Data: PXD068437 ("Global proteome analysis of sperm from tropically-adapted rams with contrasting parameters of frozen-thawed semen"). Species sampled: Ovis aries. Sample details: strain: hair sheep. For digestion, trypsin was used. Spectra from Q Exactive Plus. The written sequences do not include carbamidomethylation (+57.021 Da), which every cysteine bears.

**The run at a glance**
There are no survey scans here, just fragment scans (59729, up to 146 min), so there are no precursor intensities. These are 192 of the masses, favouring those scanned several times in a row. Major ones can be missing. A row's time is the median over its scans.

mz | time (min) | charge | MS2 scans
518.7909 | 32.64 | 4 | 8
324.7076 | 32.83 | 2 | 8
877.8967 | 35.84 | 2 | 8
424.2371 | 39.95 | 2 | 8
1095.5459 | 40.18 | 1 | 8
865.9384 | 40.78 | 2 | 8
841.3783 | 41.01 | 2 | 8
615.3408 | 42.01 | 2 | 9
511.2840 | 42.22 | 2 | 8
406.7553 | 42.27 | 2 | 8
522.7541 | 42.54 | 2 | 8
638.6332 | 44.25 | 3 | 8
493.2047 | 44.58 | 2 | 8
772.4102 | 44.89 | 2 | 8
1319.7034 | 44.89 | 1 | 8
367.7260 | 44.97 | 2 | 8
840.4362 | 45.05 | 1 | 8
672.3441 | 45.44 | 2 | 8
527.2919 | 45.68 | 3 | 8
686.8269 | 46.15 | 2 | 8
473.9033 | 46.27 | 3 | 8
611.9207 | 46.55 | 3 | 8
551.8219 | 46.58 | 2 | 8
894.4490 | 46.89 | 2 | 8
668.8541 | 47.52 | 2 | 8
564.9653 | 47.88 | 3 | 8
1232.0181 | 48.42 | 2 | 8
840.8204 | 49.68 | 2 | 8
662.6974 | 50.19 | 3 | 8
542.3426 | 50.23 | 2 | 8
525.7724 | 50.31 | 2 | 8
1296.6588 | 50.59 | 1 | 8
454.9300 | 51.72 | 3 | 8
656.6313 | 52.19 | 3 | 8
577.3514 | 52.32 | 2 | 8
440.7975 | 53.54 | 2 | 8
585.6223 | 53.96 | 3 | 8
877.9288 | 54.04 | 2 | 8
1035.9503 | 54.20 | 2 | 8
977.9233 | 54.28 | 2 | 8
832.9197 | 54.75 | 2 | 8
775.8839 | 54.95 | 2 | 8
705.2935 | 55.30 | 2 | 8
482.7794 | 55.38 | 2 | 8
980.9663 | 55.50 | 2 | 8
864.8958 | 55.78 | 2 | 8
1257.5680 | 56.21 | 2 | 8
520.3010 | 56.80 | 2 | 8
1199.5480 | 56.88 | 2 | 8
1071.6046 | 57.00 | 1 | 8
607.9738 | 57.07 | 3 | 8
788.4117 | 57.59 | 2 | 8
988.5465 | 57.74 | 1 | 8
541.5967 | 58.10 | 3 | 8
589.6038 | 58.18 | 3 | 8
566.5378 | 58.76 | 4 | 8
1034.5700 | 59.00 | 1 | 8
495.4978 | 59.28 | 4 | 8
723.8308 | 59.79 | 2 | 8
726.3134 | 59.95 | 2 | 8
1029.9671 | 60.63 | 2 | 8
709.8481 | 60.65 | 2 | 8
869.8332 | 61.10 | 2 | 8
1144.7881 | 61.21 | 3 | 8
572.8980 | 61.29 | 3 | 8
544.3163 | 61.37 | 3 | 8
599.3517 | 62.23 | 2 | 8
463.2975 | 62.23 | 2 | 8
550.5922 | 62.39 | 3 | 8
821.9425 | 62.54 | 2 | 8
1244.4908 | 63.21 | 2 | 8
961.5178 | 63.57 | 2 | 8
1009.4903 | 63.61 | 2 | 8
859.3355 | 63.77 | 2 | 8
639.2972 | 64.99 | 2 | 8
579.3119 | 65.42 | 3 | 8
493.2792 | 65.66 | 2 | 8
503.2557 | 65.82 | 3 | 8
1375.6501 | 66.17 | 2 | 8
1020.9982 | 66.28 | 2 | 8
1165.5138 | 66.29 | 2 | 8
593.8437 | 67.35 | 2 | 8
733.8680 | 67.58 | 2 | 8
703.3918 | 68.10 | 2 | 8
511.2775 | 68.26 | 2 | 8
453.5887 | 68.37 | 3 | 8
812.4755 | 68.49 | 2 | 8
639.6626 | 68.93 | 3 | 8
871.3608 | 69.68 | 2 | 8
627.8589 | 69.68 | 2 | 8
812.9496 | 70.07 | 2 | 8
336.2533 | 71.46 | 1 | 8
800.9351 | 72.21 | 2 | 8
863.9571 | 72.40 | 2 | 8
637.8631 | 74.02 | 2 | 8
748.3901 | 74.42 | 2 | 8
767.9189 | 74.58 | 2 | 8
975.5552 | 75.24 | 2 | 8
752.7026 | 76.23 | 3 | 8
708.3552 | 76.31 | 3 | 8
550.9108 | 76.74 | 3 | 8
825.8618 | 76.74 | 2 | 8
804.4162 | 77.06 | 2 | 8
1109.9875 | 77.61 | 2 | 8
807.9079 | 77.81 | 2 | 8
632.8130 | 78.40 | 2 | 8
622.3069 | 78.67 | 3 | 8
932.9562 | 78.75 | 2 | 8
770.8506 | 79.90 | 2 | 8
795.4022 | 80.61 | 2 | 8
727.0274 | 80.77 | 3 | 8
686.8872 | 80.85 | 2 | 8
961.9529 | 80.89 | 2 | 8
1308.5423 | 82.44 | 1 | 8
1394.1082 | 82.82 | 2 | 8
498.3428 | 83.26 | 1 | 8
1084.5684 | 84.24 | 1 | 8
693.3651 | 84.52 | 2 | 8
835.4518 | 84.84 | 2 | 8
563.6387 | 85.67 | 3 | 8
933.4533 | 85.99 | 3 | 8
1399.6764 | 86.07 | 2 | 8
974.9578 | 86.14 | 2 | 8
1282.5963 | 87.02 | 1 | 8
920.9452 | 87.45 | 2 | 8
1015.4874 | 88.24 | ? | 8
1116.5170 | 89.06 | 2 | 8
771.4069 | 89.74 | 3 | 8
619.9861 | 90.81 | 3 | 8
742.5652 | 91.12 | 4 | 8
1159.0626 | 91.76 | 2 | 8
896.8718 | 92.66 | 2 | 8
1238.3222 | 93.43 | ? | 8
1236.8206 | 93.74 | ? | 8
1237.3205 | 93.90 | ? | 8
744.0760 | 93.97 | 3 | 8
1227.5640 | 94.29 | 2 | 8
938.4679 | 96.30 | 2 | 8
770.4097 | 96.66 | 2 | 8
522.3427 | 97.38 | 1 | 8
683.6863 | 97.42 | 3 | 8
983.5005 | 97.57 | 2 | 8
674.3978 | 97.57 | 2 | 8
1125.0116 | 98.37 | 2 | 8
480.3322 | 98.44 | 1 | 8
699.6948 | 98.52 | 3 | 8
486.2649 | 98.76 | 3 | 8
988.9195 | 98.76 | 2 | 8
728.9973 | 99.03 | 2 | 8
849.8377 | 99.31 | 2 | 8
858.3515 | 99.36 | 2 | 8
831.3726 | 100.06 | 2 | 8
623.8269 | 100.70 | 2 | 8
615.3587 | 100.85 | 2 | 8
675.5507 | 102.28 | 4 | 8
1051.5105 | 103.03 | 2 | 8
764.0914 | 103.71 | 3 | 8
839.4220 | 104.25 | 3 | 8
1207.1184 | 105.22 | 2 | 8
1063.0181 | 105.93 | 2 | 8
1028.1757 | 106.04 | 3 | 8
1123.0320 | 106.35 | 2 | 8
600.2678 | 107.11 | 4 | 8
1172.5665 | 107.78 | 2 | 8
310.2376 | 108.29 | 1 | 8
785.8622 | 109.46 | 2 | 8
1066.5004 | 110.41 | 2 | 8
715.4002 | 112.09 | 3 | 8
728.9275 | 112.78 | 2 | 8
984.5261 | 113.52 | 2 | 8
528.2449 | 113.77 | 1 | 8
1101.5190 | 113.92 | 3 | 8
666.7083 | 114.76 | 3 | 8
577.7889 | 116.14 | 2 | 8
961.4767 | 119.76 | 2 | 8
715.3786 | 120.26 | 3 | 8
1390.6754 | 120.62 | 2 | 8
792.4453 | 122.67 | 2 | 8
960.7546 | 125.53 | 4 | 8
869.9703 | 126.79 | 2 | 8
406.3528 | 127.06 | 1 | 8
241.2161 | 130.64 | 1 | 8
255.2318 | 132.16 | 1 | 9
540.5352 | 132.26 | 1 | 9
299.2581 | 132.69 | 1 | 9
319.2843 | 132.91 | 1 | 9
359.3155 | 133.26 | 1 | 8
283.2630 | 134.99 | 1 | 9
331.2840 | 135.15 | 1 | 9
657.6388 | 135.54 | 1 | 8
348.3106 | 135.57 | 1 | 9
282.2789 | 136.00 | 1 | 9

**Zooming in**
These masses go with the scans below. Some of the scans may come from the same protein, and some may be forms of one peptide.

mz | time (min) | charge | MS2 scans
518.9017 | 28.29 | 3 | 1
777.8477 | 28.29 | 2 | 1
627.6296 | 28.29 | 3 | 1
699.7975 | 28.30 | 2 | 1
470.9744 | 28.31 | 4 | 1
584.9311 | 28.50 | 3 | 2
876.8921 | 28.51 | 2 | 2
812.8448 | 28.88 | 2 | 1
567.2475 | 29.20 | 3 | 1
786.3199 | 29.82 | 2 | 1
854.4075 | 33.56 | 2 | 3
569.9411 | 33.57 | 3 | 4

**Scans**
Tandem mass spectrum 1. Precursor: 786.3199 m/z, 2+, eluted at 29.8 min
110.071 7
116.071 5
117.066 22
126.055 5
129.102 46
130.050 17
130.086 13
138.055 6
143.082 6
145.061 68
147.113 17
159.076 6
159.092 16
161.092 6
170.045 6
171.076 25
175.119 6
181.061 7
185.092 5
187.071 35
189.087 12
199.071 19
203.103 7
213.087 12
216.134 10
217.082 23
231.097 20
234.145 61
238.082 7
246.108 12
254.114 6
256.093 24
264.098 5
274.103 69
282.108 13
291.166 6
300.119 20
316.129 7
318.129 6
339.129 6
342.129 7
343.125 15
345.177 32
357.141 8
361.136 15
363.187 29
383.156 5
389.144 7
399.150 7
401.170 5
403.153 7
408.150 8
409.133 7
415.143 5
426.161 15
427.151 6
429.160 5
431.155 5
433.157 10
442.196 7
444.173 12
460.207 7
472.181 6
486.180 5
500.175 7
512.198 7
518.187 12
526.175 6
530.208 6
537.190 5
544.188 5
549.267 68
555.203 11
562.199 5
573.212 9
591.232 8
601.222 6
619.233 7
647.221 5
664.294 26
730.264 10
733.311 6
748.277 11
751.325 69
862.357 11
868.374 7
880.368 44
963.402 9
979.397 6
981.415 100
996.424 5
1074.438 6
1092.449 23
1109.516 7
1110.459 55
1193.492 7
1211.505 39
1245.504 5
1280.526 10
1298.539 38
Matched peaks: 117.066 a2, 129.102 y1-H2O, 130.086 y1-NH3, 145.061 b2, 147.113 y1, 159.076 int GE-CO, 159.092 imm W, 161.092 int ST-CO, 171.076 int ST-H2O, 187.071 int GE, 189.087 int ST, 199.071 int ES-H2O, 203.103 int TE-CO, 213.087 int TE-H2O, 216.134 y2-H2O, 217.082 int ES, 231.097 int TE, 234.145 y2, 246.108 a3, 256.093 b3-H2O, 274.103 b3, 300.119 int EST-H2O, 316.129 int WE, 318.129 int EST, 343.125 b4-H2O, 345.177 y3-H2O, 361.136 b4, 363.187 y3, 389.144 int SDW, 431.155 int DWE, 433.157 int TESD, 444.173 b5-H2O, 518.187 int ESDW, 549.267 y4, 573.212 b6-H2O, 664.294 y5, 733.311 y6-H2O, 751.325 y6, 862.357 y7-H2O, 880.368 y7, 963.402 y8-H2O, 981.415 y8, 1092.449 y9-H2O, 1110.459 y9, 1193.492 y10-H2O, 1211.505 y10, 1280.526 y11-H2O, 1298.539 y11
Peptide: SGESTETESDWESK
Probability correct: 0.99
Next best: none in contention

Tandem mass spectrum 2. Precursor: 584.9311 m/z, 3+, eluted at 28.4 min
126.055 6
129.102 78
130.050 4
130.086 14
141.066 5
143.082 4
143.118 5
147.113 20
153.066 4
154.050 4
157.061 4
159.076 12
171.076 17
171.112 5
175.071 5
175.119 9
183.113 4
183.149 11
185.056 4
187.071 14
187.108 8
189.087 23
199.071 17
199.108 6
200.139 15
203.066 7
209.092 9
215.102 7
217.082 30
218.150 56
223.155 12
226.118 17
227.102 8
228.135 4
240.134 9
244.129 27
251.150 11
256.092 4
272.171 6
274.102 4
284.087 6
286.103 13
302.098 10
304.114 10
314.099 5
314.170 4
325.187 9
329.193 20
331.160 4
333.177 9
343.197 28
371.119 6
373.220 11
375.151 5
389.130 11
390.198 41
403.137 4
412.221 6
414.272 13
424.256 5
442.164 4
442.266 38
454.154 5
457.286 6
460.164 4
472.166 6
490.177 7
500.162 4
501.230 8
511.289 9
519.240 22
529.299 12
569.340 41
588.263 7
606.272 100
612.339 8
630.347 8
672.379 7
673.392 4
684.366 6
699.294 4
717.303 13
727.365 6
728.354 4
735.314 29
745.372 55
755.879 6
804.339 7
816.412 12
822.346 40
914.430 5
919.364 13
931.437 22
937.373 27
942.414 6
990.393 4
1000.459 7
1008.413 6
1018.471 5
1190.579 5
Matched peaks: 129.102 y1-H2O, 130.086 y1-NH3, 147.113 y1, 159.076 int DA-CO, 171.076 int ST-H2O, 175.071 int DS-CO, 185.056 int DS-H2O, 187.071 int DA, 187.108 int VS, 189.087 int ST, 199.071 int TD-H2O, 200.139 y2-H2O, 203.066 int DS, 215.102 int DV, 217.082 int TD, 218.150 y2, 226.118 b2-H2O, 227.102 b2-NH3, 244.129 b2, 256.092 int ADS-H2O, 274.102 int ADS, 286.103 int STD-H2O, 302.098 int DAD, 304.114 int STD, 314.170 int DVV, 325.187 b3-H2O, 333.177 y3, 343.197 b3, 375.151 int STDA, 389.130 int DADS, 390.198 y4, 414.272 a4, 424.256 b4-H2O, 442.266 b4, 501.230 y5-H2O, 511.289 b5-H2O, 519.240 y5, 529.299 b5, 588.263 y6-H2O, 606.272 y6, 612.339 b6-H2O, 630.347 b6, 717.303 y7-H2O, 727.365 b7-H2O, 735.314 y7, 745.372 b7, 804.339 y8-H2O, 816.412 b8, 822.346 y8, 919.364 y9-H2O, 931.437 b9, 937.373 y9, 990.393 y10-H2O, 1000.459 b10-H2O, 1008.413 y10, 1018.471 b10
Peptide: KDVVSTDADSESEGDAK
Probability correct: 0.99
Next best: none in contention

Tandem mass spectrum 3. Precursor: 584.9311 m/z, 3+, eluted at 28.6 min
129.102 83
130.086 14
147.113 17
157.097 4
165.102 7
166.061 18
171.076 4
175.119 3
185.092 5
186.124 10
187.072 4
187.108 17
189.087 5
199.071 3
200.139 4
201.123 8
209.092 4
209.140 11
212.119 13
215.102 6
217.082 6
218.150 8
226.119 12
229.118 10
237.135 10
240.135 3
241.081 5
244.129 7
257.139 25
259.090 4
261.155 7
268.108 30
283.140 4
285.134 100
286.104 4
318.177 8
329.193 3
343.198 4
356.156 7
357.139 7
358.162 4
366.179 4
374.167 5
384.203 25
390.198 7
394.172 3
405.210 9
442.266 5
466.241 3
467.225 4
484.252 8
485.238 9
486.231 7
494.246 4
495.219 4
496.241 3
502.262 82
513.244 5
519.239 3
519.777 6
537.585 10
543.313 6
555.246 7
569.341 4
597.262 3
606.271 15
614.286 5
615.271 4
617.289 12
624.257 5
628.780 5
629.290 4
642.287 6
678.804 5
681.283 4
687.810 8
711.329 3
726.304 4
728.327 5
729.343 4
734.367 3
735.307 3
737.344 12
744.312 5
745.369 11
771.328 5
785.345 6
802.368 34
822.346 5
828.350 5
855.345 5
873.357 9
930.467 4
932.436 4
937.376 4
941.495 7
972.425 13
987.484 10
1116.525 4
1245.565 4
The same precursor as scan 2 and at about the same time. The peaks in common include scan 2's y1, y2, y4, y5, y6, y7, y8 and y9.
Matched peaks: 129.102 y1-H2O, 130.086 y1-NH3, 147.113 y1, 200.139 y2-H2O, 201.123 y2-NH3, 218.150 y2, 226.119 b2-H2O, 244.129 b2, 343.198 b3, 390.198 y4, 442.266 b4, 519.239 y5, 606.271 y6, 735.307 y7, 745.369 b7, 822.346 y8, 937.376 y9
Peptide: KDVVSTDADSESEGDAK
Probability correct: 0.90
Next best: none in contention

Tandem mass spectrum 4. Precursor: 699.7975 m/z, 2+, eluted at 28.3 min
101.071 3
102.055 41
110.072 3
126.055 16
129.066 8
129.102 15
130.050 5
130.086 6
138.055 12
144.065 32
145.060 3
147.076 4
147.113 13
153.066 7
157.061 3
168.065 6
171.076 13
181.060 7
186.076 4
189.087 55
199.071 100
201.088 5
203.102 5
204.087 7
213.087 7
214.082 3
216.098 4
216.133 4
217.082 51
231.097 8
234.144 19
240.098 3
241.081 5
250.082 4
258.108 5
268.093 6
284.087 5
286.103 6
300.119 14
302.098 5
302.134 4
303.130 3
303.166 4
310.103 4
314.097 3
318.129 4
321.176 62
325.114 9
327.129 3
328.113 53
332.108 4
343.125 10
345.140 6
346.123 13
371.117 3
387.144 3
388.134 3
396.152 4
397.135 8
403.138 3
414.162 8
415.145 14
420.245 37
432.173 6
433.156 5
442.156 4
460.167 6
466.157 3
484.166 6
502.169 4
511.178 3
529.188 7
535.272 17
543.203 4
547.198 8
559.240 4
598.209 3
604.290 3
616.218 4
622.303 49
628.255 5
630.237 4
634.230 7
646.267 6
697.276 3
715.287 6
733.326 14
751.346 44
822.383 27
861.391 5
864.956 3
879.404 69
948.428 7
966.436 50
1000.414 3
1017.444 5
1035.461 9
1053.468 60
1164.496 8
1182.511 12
Matched peaks: 101.071 int GA-CO, 102.055 imm E, 129.066 int GA, 129.102 y1-H2O, 130.086 y1-NH3, 145.060 int SG, 147.113 y1, 189.087 a2, 199.071 b2-H2O, 201.088 int AE, 203.102 int TE-CO, 213.087 int TE-H2O, 216.098 int SGA, 216.133 y2-H2O, 217.082 b2, 231.097 int TE, 234.144 y2, 240.098 int GAE-H2O, 258.108 int GAE, 302.134 int SDV, 303.130 int SSGA, 303.166 y3-H2O, 314.097 int ESD-H2O, 318.129 a3, 321.176 y3, 328.113 b3-H2O, 332.108 int ESD, 345.140 int SGAE, 346.123 b3, 415.145 b4-H2O, 420.245 y4, 433.156 b4, 535.272 y5, 604.290 y6-H2O, 622.303 y6, 630.237 b7-H2O, 751.346 y7, 822.383 y8, 861.391 y9-H2O, 879.404 y9, 948.428 y10-H2O, 966.436 y10, 1035.461 y11-H2O, 1053.468 y11, 1164.496 y12-H2O, 1182.511 y12
Peptide: DTESSGAESDVSSK
Probability correct: 0.99
Next best: none in contention

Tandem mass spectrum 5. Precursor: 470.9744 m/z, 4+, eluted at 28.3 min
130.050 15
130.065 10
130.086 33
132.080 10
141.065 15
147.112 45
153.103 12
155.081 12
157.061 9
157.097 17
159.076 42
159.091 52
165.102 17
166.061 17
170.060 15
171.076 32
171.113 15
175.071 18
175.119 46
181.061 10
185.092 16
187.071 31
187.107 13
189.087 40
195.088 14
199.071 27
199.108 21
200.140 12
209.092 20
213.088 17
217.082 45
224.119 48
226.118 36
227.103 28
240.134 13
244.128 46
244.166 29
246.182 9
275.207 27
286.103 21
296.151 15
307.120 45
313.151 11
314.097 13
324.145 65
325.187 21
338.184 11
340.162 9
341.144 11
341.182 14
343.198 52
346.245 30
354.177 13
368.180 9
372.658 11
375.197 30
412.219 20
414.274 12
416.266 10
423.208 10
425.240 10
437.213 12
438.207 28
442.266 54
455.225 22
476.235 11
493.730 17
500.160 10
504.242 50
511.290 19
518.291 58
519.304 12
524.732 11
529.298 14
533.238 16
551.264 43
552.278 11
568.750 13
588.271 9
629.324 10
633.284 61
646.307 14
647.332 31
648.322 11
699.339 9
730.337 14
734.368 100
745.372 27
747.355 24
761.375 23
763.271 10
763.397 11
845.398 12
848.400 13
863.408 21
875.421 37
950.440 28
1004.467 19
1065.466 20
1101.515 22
Relative to scan 2, this peptide measures about 128.10 Da heavier. The peaks in common include scan 2's b2, b3, b4, b5, b7 and y1. Moved by the same mass: that scan's y2 to 346.245 (y3 here), y4 to 518.291 (y5 here), y5 to 647.332 (y6 here), y6 to 734.368 (y7 here), y7 to 863.408 (y8 here).
Matched peaks: 130.086 y1-NH3, 147.112 y1, 226.118 b2-H2O, 227.103 b2-NH3, 244.128 b2, 275.207 y2, 325.187 b3-H2O, 343.198 b3, 346.245 y3, 414.274 a4, 423.208 y8-H2O^2+, 425.240 b4-NH3, 442.266 b4, 511.290 b5-H2O, 518.291 y5, 529.298 b5, 533.238 y10^2+, 568.750 y11^2+, 629.324 y6-H2O, 647.332 y6, 734.368 y7, 745.372 b7, 845.398 y8-H2O, 863.408 y8, 950.440 y9, 1065.466 y10
Peptide: KDVVSTDADSESEGDAKK
Probability correct: 0.99
Next best: none in contention

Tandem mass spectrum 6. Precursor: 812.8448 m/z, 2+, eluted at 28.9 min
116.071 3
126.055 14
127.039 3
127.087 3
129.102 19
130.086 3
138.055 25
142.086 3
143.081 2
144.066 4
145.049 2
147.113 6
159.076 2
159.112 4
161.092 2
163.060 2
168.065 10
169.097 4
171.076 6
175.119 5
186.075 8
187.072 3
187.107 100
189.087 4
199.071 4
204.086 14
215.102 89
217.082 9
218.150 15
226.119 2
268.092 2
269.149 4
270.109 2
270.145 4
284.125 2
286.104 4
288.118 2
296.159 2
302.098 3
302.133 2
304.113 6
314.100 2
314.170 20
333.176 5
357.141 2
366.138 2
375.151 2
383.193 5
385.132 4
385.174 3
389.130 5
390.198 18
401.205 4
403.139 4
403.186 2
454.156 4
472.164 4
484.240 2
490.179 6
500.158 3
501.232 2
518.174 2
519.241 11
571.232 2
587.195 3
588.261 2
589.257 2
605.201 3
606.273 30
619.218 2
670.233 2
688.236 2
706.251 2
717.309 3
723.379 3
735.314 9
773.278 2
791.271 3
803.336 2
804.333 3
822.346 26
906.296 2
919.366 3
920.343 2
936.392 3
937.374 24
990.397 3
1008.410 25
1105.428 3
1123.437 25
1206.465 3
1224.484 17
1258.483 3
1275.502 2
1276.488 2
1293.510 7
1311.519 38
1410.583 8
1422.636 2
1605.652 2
Against scan 2, the neutral mass is about 128.10 Da lighter. The peaks in common include scan 2's y3, y4, y5, y6, y7, y8, y9 and y10. Shifted by that mass: that scan's b3 to 215.102 (b2 here), b4 to 314.170 (b3 here), b5 to 401.205 (b4 here), b9 to 803.336 (b8 here).
Matched peaks: 129.102 y1-H2O, 130.086 y1-NH3, 147.113 y1, 159.076 int DA-CO, 161.092 int ST-CO, 171.076 int ST-H2O, 187.072 int DA, 187.107 a2, 189.087 int ST, 199.071 int TD-H2O, 215.102 b2, 217.082 int TD, 218.150 y2, 270.109 int TDA-H2O, 286.104 int STD-H2O, 288.118 int TDA, 296.159 b3-H2O, 302.098 int DAD, 304.113 int STD, 314.170 b3, 333.176 y3, 375.151 int STDA, 383.193 b4-H2O, 389.130 int DADS, 390.198 y4, 401.205 b4, 484.240 b5-H2O, 501.232 y5-H2O, 519.241 y5, 588.261 y6-H2O, 606.273 y6, 717.309 y7-H2O, 735.314 y7, 803.336 b8, 804.333 prec-NH3^2+, 822.346 y8, 919.366 y9-H2O, 920.343 y9-NH3, 937.374 y9, 990.397 y10-H2O, 1008.410 y10, 1105.428 y11-H2O, 1123.437 y11, 1206.465 y12-H2O, 1224.484 y12, 1293.510 y13-H2O, 1311.519 y13, 1410.583 y14
Peptide: DVVSTDADSESEGDAK
Probability correct: 0.99
Next best: none in contention

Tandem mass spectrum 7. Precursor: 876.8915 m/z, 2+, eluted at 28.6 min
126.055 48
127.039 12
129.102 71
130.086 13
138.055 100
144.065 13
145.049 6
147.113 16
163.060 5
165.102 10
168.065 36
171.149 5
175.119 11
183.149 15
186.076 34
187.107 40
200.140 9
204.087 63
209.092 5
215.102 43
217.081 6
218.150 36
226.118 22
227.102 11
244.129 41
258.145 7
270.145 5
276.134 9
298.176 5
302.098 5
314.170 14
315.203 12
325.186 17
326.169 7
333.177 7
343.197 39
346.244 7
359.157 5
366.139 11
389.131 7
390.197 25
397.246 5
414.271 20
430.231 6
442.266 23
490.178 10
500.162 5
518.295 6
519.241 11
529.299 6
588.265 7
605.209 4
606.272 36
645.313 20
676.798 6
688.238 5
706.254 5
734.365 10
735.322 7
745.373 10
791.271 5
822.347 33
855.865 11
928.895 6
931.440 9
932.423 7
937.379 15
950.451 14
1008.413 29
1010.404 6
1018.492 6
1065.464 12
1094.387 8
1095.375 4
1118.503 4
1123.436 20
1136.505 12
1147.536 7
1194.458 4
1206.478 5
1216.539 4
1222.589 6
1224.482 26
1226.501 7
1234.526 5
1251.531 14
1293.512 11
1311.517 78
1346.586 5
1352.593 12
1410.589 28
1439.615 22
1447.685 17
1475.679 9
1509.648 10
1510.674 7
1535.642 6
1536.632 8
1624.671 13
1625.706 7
The same neutral mass as scan 2, at another charge and at about the same time. The peaks in common include scan 2's y3, y4, y5, y6, y7, y8, y9 and y10.
Matched peaks: 129.102 y1-H2O, 130.086 y1-NH3, 147.113 y1, 187.107 int VS, 200.140 y2-H2O, 215.102 int DV, 217.081 int TD, 218.150 y2, 226.118 b2-H2O, 227.102 b2-NH3, 244.129 b2, 302.098 int DAD, 314.170 int DVV, 315.203 a3, 325.186 b3-H2O, 326.169 b3-NH3, 333.177 y3, 343.197 b3, 389.131 int DADS, 390.197 y4, 414.271 a4, 442.266 b4, 519.241 y5, 529.299 b5, 588.265 y6-H2O, 606.272 y6, 735.322 y7, 745.373 b7, 822.347 y8, 931.440 b9, 937.379 y9, 1008.413 y10, 1123.436 y11, 1206.478 y12-H2O, 1216.539 b12-H2O, 1224.482 y12, 1293.512 y13-H2O, 1311.517 y13, 1410.589 y14, 1509.648 y15, 1535.642 b15, 1624.671 y16
Peptide: KDVVSTDADSESEGDAK
Probability correct: 0.99
Next best: none in contention

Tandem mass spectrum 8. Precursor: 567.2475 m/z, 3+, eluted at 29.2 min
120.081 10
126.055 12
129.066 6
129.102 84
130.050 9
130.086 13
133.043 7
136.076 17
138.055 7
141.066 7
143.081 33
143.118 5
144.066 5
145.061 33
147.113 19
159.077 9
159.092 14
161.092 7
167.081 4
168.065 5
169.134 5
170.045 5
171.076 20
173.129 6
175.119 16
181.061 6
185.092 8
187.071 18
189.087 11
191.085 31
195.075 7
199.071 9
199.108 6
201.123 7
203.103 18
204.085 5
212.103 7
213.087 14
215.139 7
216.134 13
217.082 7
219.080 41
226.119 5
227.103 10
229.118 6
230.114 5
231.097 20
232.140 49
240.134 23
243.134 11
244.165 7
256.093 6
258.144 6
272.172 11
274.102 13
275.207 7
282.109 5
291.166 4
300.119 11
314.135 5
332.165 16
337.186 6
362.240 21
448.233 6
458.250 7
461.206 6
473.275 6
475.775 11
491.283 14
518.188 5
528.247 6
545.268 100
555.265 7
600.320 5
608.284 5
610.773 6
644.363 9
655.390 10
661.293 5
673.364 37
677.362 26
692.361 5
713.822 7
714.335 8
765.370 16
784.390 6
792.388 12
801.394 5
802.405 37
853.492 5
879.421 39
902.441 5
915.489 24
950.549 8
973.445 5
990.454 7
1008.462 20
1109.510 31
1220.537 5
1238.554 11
Compared with scan 1, this peptide measures about 128.10 Da heavier. The peaks in common include scan 1's b2, b3 and y1. Shifted by that mass: scan 1's y2 to 362.240 (y3 here), y3 to 491.283 (y4 here), y4 to 677.362 (y5 here), y5 to 792.388 (y6 here), y6 to 879.421 (y7 here).
Matched peaks: 129.102 y1-H2O, 130.086 y1-NH3, 145.061 b2, 147.113 y1, 159.092 imm W, 256.093 b3-H2O, 274.102 b3, 275.207 y2, 362.240 y3, 473.275 y4-H2O, 491.283 y4, 518.188 int ESDW, 610.773 y10-H2O^2+, 661.293 y11-H2O^2+, 677.362 y5, 713.822 y12^2+, 792.388 y6, 879.421 y7, 990.454 y8-H2O, 1008.462 y8, 1109.510 y9, 1220.537 y10-H2O, 1238.554 y10
Peptide: SGESTETESDWESKK
Probability correct: 0.99
Next best: none in contention
Likely also present: SMLEKPTDGR (2+), giving 175.119 y1, 219.080 b2, 232.140 y2, 332.165 b3, 461.206 b4, 545.268 y5, 673.364 y6, 802.405 y7, 915.489 y8

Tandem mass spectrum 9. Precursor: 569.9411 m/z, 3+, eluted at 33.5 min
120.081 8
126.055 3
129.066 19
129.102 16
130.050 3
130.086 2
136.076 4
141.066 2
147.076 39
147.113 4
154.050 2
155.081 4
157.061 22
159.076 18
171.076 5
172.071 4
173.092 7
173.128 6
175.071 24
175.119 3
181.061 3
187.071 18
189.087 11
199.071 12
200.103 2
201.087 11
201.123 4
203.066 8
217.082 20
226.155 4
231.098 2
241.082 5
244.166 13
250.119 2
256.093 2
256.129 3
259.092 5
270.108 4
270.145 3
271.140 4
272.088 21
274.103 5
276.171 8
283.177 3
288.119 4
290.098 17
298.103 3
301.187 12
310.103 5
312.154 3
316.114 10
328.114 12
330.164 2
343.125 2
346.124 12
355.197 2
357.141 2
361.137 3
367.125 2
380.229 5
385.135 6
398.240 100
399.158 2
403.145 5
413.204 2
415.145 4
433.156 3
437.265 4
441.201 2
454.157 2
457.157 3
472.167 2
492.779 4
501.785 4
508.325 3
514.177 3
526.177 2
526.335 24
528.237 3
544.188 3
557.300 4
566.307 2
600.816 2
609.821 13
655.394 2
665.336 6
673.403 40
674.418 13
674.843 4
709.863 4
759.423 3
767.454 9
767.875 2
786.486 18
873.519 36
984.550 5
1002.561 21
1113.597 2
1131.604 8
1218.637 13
Matched peaks: 120.081 imm F, 129.102 y1-H2O, 130.086 y1-NH3, 147.076 a2, 147.113 y1, 155.081 int PG, 157.061 b2-H2O, 159.076 int DA-CO, 173.092 int AE-CO, 173.128 int SL-CO, 175.071 b2, 187.071 int DA, 189.087 int ES-CO, 199.071 int ES-H2O, 201.087 int AE, 201.123 int SL, 203.066 int SD, 217.082 int ES, 226.155 y2-H2O, 231.098 int EE-CO, 241.082 int EE-H2O, 244.166 y2, 256.093 int SDA-H2O, 259.092 int EE, 270.108 int AES-H2O, 272.088 b3-H2O, 274.103 int SDA, 276.171 int FK, 283.177 y3-H2O, 288.119 int AES, 290.098 b3, 298.103 int DAE-H2O, 301.187 y3, 312.154 int ESL-H2O, 316.114 int DAE, 328.114 int ESE-H2O, 330.164 int ESL, 343.125 b4-H2O, 346.124 int ESE, 361.137 b4, 380.229 y4-H2O, 398.240 y4, 403.145 int SDAE, 433.156 int SEES, 437.265 y8^2+, 472.167 b5-H2O, 492.779 y9-H2O^2+, 501.785 y9^2+, 526.335 y5, 557.300 y10-H2O^2+, 566.307 y10^2+, 600.816 y11-H2O^2+, 609.821 y11^2+, 665.336 y12-H2O^2+, 673.403 y6, 709.863 y13^2+, 786.486 y7, 873.519 y8, 984.550 y9-H2O, 1002.561 y9, 1113.597 y10-H2O, 1131.604 y10, 1218.637 y11
Peptide: SSDAESEESLFKPGPK
Probability correct: 0.99
Next best: none in contention

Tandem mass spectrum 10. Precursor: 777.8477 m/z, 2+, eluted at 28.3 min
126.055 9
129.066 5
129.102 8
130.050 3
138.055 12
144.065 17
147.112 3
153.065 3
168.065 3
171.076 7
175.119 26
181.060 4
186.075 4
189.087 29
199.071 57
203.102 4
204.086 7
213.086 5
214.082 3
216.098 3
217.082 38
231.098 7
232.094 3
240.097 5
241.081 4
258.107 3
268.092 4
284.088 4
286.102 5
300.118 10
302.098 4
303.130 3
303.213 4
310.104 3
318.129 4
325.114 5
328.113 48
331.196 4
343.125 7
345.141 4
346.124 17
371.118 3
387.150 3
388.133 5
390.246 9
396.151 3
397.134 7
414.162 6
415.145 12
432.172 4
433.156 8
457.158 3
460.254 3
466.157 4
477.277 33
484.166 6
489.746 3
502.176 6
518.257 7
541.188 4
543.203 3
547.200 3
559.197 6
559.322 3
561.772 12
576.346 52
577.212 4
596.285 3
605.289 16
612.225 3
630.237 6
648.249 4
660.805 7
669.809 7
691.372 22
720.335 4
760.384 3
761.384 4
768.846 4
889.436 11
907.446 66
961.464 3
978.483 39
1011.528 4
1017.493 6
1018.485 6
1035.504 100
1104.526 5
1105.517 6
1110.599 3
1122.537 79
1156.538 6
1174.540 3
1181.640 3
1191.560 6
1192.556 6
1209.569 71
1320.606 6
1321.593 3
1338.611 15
Relative to scan 4, the neutral mass is about 156.10 Da heavier. Shared peaks include scan 4's b2, b3 and b4. Moved by the same mass: scan 4's y1 to 303.213 (y2 here), y2 to 390.246 (y3 here), y3 to 477.277 (y4 here), y4 to 576.346 (y5 here), y5 to 691.372 (y6 here).
Matched peaks: 129.066 int GA, 175.119 y1, 189.087 a2, 199.071 b2-H2O, 203.102 int TE-CO, 213.086 int TE-H2O, 214.082 int SSG-H2O, 216.098 int SGA, 217.082 b2, 231.098 int TE, 232.094 int SSG, 240.097 int GAE-H2O, 258.107 int GAE, 303.130 int SSGA, 303.213 y2, 318.129 a3, 328.113 b3-H2O, 345.141 int SGAE, 346.124 b3, 390.246 y3, 415.145 b4-H2O, 433.156 b4, 460.254 y4-NH3, 477.277 y4, 489.746 y9^2+, 502.176 b5-H2O, 518.257 y10^2+, 559.197 b6-H2O, 559.322 y5-NH3, 561.772 y11^2+, 576.346 y5, 577.212 b6, 596.285 y12-H2O^2+, 605.289 y12^2+, 630.237 b7-H2O, 648.249 b7, 660.805 y13-H2O^2+, 669.809 y13^2+, 691.372 y6, 720.335 y14^2+, 761.384 y7-NH3, 768.846 prec-H2O^2+, 889.436 y8-H2O, 907.446 y8, 961.464 y9-NH3, 978.483 y9, 1017.493 y10-H2O, 1018.485 y10-NH3, 1035.504 y10, 1104.526 y11-H2O, 1105.517 y11-NH3, 1122.537 y11, 1191.560 y12-H2O, 1192.556 y12-H2O M+1, 1209.569 y12, 1320.606 y13-H2O, 1321.593 y13-NH3, 1338.611 y13
Peptide: DTESSGAESDVSSKR
Probability correct: 0.99
Next best: none in contention

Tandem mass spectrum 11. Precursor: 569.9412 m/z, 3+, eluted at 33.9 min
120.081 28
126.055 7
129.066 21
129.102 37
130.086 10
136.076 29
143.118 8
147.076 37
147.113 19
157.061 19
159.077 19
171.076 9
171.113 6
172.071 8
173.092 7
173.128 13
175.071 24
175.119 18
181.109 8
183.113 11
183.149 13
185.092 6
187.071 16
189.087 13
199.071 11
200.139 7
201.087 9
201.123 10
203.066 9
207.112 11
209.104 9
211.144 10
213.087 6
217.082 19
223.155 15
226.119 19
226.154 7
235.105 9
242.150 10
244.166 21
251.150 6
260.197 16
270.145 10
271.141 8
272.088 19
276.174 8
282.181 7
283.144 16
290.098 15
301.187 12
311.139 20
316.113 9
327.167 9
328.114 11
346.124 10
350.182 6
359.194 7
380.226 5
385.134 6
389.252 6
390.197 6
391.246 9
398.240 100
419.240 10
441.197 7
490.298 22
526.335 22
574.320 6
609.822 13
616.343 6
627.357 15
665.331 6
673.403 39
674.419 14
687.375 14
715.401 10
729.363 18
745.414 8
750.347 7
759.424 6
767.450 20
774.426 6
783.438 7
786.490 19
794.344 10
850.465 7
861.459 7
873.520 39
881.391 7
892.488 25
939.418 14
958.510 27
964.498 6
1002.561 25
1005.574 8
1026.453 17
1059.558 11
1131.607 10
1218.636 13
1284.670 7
Same precursor as scan 9 and at about the same time. Shared peaks include that scan's y5, y6, y7, y8, y9, y10, y11 and y11^2+.
Matched peaks: 120.081 imm F, 129.102 y1-H2O, 130.086 y1-NH3, 147.076 a2, 147.113 y1, 157.061 b2-H2O, 175.071 b2, 226.154 y2-H2O, 244.166 y2, 272.088 b3-H2O, 290.098 b3, 301.187 y3, 316.113 int DAE, 328.114 int ESE-H2O, 346.124 int ESE, 389.252 int LFK, 398.240 y4, 526.335 y5, 609.822 y11^2+, 673.403 y6, 786.490 y7, 873.520 y8, 1002.561 y9, 1131.607 y10, 1218.636 y11
Peptide: SSDAESEESLFKPGPK
Probability correct: 0.99
Next best: none in contention

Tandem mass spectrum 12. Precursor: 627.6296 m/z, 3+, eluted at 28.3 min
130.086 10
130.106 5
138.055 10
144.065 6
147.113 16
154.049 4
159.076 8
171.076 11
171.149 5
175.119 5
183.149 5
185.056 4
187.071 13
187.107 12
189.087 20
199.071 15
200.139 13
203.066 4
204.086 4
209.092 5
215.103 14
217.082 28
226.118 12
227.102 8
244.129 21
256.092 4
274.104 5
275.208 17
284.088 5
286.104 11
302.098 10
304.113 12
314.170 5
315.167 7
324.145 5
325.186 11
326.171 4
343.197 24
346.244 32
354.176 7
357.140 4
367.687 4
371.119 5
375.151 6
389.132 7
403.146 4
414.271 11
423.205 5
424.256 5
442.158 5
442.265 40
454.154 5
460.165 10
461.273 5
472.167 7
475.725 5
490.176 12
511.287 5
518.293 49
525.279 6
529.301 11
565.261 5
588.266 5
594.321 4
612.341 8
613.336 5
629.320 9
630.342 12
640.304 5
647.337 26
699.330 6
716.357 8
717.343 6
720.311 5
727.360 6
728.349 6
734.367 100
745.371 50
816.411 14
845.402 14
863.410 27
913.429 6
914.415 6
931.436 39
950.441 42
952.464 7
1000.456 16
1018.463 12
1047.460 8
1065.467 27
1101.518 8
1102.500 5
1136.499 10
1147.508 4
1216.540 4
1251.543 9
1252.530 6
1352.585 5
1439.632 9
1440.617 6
The same neutral mass as scan 5, at another charge and at about the same time. The peaks in common include scan 5's y2, y3, y5, y6, y7, y8, y9 and y10.
Matched peaks: 130.086 y1-NH3, 147.113 y1, 159.076 int DA-CO, 171.076 int ST-H2O, 185.056 int DS-H2O, 187.071 int DA, 187.107 int VS, 189.087 int ST, 199.071 int TD-H2O, 200.139 int AK, 203.066 int DS, 215.103 int DV, 217.082 int TD, 226.118 b2-H2O, 227.102 b2-NH3, 244.129 b2, 256.092 int ADS-H2O, 274.104 int ADS, 275.208 y2, 286.104 int STD-H2O, 302.098 int DAD, 304.113 int STD, 314.170 int DVV, 315.167 y6-H2O^2+, 325.186 b3-H2O, 326.171 b3-NH3, 343.197 b3, 346.244 y3, 367.687 y7^2+, 375.151 int STDA, 389.132 int DADS, 403.146 int TDAD, 414.271 a4, 423.205 y8-H2O^2+, 424.256 b4-H2O, 442.265 b4, 461.273 y4, 475.725 y9^2+, 511.287 b5-H2O, 518.293 y5, 529.301 b5, 612.341 b6-H2O, 629.320 y6-H2O, 630.342 b6, 647.337 y6, 716.357 y7-H2O, 717.343 y7-NH3, 720.311 y14^2+, 727.360 b7-H2O, 728.349 b7-NH3, 734.367 y7, 745.371 b7, 816.411 b8, 845.402 y8-H2O, 863.410 y8, 913.429 b9-H2O, 914.415 b9-NH3, 931.436 b9, 950.441 y9, 1000.456 b10-H2O, 1018.463 b10, 1047.460 y10-H2O, 1065.467 y10, 1136.499 y11, 1147.508 b11, 1216.540 b12-H2O, 1251.543 y12, 1352.585 y13
Peptide: KDVVSTDADSESEGDAKK
Probability correct: 0.99
Next best: none in contention

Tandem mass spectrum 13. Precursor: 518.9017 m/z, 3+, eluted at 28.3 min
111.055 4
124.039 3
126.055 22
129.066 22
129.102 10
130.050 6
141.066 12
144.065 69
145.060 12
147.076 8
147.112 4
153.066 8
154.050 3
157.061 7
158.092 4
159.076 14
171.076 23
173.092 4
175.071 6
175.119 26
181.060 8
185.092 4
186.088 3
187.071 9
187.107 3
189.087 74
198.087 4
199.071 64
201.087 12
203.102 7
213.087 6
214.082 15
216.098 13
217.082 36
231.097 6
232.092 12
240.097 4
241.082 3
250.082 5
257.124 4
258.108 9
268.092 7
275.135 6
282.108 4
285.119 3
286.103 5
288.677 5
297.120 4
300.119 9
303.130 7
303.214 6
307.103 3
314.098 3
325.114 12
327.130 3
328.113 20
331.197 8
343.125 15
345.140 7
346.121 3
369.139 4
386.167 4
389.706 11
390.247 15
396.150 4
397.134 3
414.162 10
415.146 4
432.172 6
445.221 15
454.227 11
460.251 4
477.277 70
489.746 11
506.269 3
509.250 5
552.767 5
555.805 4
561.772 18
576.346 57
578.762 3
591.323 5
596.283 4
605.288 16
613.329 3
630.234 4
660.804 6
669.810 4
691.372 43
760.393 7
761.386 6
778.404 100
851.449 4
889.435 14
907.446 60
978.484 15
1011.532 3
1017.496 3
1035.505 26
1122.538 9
Same neutral mass as scan 10, in a different charge state and at about the same time. The peaks in common include that scan's y8, y9, y9^2+, y10, y11, y11^2+, y12^2+ and y13^2+.
Matched peaks: 129.066 int GA, 145.060 int SG, 147.076 int SS-CO, 157.061 int SS-H2O, 158.092 y1-NH3, 173.092 int AE-CO, 175.071 int SS, 175.119 y1, 187.107 int VS, 189.087 a2, 198.087 int SGA-H2O, 199.071 b2-H2O, 201.087 int AE, 203.102 int TE-CO, 213.087 int TE-H2O, 214.082 int SSG-H2O, 216.098 int SGA, 217.082 b2, 231.097 int TE, 232.092 int SSG, 240.097 int GAE-H2O, 258.108 int GAE, 288.677 y5^2+, 303.130 int SSGA, 303.214 y2, 328.113 b3-H2O, 345.140 int SGAE, 346.121 b3, 389.706 y7^2+, 390.247 y3, 415.146 b4-H2O, 445.221 y8-H2O^2+, 454.227 y8^2+, 460.251 y4-NH3, 477.277 y4, 489.746 y9^2+, 509.250 y10-H2O^2+, 552.767 y11-H2O^2+, 561.772 y11^2+, 576.346 y5, 596.283 y12-H2O^2+, 605.288 y12^2+, 630.234 b7-H2O, 660.804 y13-H2O^2+, 669.810 y13^2+, 691.372 y6, 760.393 y7-H2O, 778.404 y7, 889.435 y8-H2O, 907.446 y8, 978.484 y9, 1017.496 y10-H2O, 1035.505 y10, 1122.538 y11
Peptide: DTESSGAESDVSSKR
Probability correct: 0.99
Next best: none in contention

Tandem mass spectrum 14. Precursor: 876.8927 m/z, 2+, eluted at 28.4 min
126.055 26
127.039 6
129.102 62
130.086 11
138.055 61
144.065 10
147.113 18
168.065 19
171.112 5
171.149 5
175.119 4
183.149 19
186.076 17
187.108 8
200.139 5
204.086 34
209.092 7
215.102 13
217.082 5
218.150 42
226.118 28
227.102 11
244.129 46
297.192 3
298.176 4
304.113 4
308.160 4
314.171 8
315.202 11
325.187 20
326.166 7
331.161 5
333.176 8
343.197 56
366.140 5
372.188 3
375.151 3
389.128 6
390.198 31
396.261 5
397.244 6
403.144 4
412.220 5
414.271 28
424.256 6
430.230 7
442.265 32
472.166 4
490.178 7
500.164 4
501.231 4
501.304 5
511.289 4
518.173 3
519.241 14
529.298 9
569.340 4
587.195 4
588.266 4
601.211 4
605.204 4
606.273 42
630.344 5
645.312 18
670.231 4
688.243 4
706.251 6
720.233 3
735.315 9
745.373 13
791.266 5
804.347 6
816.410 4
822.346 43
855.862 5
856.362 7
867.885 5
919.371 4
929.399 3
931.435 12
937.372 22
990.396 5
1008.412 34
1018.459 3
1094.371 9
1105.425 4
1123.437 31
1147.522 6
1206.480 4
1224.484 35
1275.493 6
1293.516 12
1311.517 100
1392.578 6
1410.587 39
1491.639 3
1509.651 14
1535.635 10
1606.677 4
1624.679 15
Same neutral mass as scan 2, in a different charge state and at about the same time. Recurring here: scan 2's y3, y4, y5, y6, y7, y8, y9 and y10.
Matched peaks: 129.102 y1-H2O, 130.086 y1-NH3, 147.113 y1, 187.108 int VS, 200.139 y2-H2O, 215.102 int DV, 217.082 int TD, 218.150 y2, 226.118 b2-H2O, 227.102 b2-NH3, 244.129 b2, 304.113 int STD, 314.171 int DVV, 315.202 a3, 325.187 b3-H2O, 333.176 y3, 343.197 b3, 372.188 y4-H2O, 375.151 int STDA, 389.128 int DADS, 390.198 y4, 403.144 int TDAD, 414.271 a4, 424.256 b4-H2O, 442.265 b4, 501.231 y5-H2O, 501.304 a5, 511.289 b5-H2O, 519.241 y5, 529.298 b5, 588.266 y6-H2O, 606.273 y6, 630.344 b6, 735.315 y7, 745.373 b7, 816.410 b8, 822.346 y8, 867.885 prec-H2O^2+, 919.371 y9-H2O, 931.435 b9, 937.372 y9, 990.396 y10-H2O, 1008.412 y10, 1018.459 b10, 1105.425 y11-H2O, 1123.437 y11, 1206.480 y12-H2O, 1224.484 y12, 1293.516 y13-H2O, 1311.517 y13, 1392.578 y14-H2O, 1410.587 y14, 1491.639 y15-H2O, 1509.651 y15, 1535.635 b15, 1606.677 b16, 1624.679 y16
Peptide: KDVVSTDADSESEGDAK
Probability correct: 0.99
Next best: none in contention

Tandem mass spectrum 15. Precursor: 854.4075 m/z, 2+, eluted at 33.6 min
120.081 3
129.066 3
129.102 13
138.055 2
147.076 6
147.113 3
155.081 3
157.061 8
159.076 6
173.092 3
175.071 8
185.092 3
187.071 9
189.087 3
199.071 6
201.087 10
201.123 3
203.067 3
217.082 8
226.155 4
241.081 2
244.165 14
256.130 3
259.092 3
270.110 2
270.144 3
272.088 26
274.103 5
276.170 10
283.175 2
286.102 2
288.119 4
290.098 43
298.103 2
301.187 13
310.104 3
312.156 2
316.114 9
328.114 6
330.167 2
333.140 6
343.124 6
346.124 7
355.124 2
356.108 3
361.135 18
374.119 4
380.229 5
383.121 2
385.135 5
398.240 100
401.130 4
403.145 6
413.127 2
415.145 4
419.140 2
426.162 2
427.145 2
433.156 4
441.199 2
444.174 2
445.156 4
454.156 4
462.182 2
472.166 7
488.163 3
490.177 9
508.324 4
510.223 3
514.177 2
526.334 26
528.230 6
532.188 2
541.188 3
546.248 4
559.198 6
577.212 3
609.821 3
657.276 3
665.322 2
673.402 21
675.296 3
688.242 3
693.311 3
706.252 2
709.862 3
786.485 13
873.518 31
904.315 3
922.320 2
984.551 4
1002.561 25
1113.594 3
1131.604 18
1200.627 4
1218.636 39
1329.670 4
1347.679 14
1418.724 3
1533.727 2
Same neutral mass as scan 9, in a different charge state and at about the same time. Recurring here: that scan's y6, y7, y8, y9, y10, y11, y11^2+ and y13^2+.
Matched peaks: 120.081 imm F, 129.102 y1-H2O, 147.076 a2, 147.113 y1, 155.081 int PG, 157.061 b2-H2O, 159.076 int DA-CO, 173.092 int AE-CO, 175.071 b2, 187.071 int DA, 189.087 int ES-CO, 199.071 int ES-H2O, 201.087 int AE, 201.123 int SL, 203.067 int SD, 217.082 int ES, 226.155 y2-H2O, 241.081 int EE-H2O, 244.165 y2, 259.092 int EE, 270.110 int AES-H2O, 272.088 b3-H2O, 274.103 int SDA, 276.170 int FK, 283.175 y3-H2O, 288.119 int AES, 290.098 b3, 298.103 int DAE-H2O, 301.187 y3, 312.156 int ESL-H2O, 316.114 int DAE, 328.114 int ESE-H2O, 330.167 int ESL, 333.140 a4, 343.124 b4-H2O, 346.124 int ESE, 361.135 b4, 380.229 y4-H2O, 398.240 y4, 403.145 int SDAE, 433.156 int SEES, 462.182 a5, 472.166 b5-H2O, 490.177 b5, 526.334 y5, 559.198 b6-H2O, 577.212 b6, 609.821 y11^2+, 673.402 y6, 688.242 b7-H2O, 706.252 b7, 709.862 y13^2+, 786.485 y7, 873.518 y8, 904.315 b9-H2O, 922.320 b9, 984.551 y9-H2O, 1002.561 y9, 1113.594 y10-H2O, 1131.604 y10, 1200.627 y11-H2O, 1218.636 y11, 1329.670 y12-H2O, 1347.679 y12, 1418.724 y13
Peptide: SSDAESEESLFKPGPK
Probability correct: 0.99
Next best: none in contention

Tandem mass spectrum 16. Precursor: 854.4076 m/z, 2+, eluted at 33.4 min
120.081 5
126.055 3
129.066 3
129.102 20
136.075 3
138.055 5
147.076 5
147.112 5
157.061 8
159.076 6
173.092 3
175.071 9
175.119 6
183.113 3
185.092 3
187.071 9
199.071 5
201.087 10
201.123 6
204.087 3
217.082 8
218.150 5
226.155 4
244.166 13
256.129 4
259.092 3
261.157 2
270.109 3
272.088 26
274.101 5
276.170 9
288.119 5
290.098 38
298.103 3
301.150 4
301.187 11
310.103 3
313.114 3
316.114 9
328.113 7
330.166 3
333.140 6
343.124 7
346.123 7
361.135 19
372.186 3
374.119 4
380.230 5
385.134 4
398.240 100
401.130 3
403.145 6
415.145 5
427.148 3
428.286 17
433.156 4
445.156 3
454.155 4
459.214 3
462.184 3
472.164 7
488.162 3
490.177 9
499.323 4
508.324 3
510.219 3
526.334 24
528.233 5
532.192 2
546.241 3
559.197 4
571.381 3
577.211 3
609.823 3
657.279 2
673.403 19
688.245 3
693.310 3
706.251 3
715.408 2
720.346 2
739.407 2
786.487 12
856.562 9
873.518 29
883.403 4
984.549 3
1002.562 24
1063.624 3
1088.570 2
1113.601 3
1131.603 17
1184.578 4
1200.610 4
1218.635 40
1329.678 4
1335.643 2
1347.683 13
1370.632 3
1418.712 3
The same precursor as scan 15 and at about the same time. Recurring here: that scan's y7, y8, y9, y10, y11, y11^2+, y12 and y13.
Matched peaks: 120.081 imm F, 129.102 y1-H2O, 147.076 a2, 147.112 y1, 157.061 b2-H2O, 159.076 int DA-CO, 173.092 int AE-CO, 175.071 b2, 183.113 int SL-H2O, 187.071 int DA, 199.071 int ES-H2O, 201.087 int AE, 201.123 int SL, 217.082 int ES, 226.155 y2-H2O, 244.166 y2, 259.092 int EE, 270.109 int AES-H2O, 272.088 b3-H2O, 274.101 int SDA, 276.170 int FK, 288.119 int AES, 290.098 b3, 298.103 int DAE-H2O, 301.187 y3, 316.114 int DAE, 328.113 int ESE-H2O, 330.166 int ESL, 333.140 a4, 343.124 b4-H2O, 346.123 int ESE, 361.135 b4, 380.230 y4-H2O, 398.240 y4, 403.145 int SDAE, 433.156 int SEES, 462.184 a5, 472.164 b5-H2O, 490.177 b5, 526.334 y5, 559.197 b6-H2O, 577.211 b6, 609.823 y11^2+, 673.403 y6, 688.245 b7-H2O, 706.251 b7, 786.487 y7, 873.518 y8, 984.549 y9-H2O, 1002.562 y9, 1113.601 y10-H2O, 1131.603 y10, 1218.635 y11, 1329.678 y12-H2O, 1347.683 y12, 1418.712 y13
Peptide: SSDAESEESLFKPGPK
Probability correct: 0.99
Next best: none in contention

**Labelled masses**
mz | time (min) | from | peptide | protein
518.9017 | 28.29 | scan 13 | DTESSGAESDVSSKR | CYLC1
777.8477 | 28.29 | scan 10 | DTESSGAESDVSSKR | CYLC1
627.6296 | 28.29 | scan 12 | KDVVSTDADSESEGDAKK | CYLC1
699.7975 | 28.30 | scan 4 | DTESSGAESDVSSK | CYLC1
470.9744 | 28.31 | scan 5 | KDVVSTDADSESEGDAKK | CYLC1
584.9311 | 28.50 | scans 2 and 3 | KDVVSTDADSESEGDAK | CYLC1
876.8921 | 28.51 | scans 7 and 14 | KDVVSTDADSESEGDAK | CYLC1
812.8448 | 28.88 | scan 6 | DVVSTDADSESEGDAK | CYLC1
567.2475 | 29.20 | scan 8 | SGESTETESDWESKK | CYLC1
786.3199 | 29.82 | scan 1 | SGESTETESDWESK | CYLC1
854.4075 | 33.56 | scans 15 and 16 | SSDAESEESLFKPGPK | CYLC1
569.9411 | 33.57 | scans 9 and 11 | SSDAESEESLFKPGPK | CYLC1

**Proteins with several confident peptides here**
- Scans 1, 2, 3, 4, 5, 6, 7, 8, 9, 10, 11, 12, 13, 14, 15 and 16: 8 peptides of Cylicin 1 (CYLC1, A0AC11C7W4). These scans cover residues 502-519, 543-557, 572-586 and 596-611 of its 707 residues.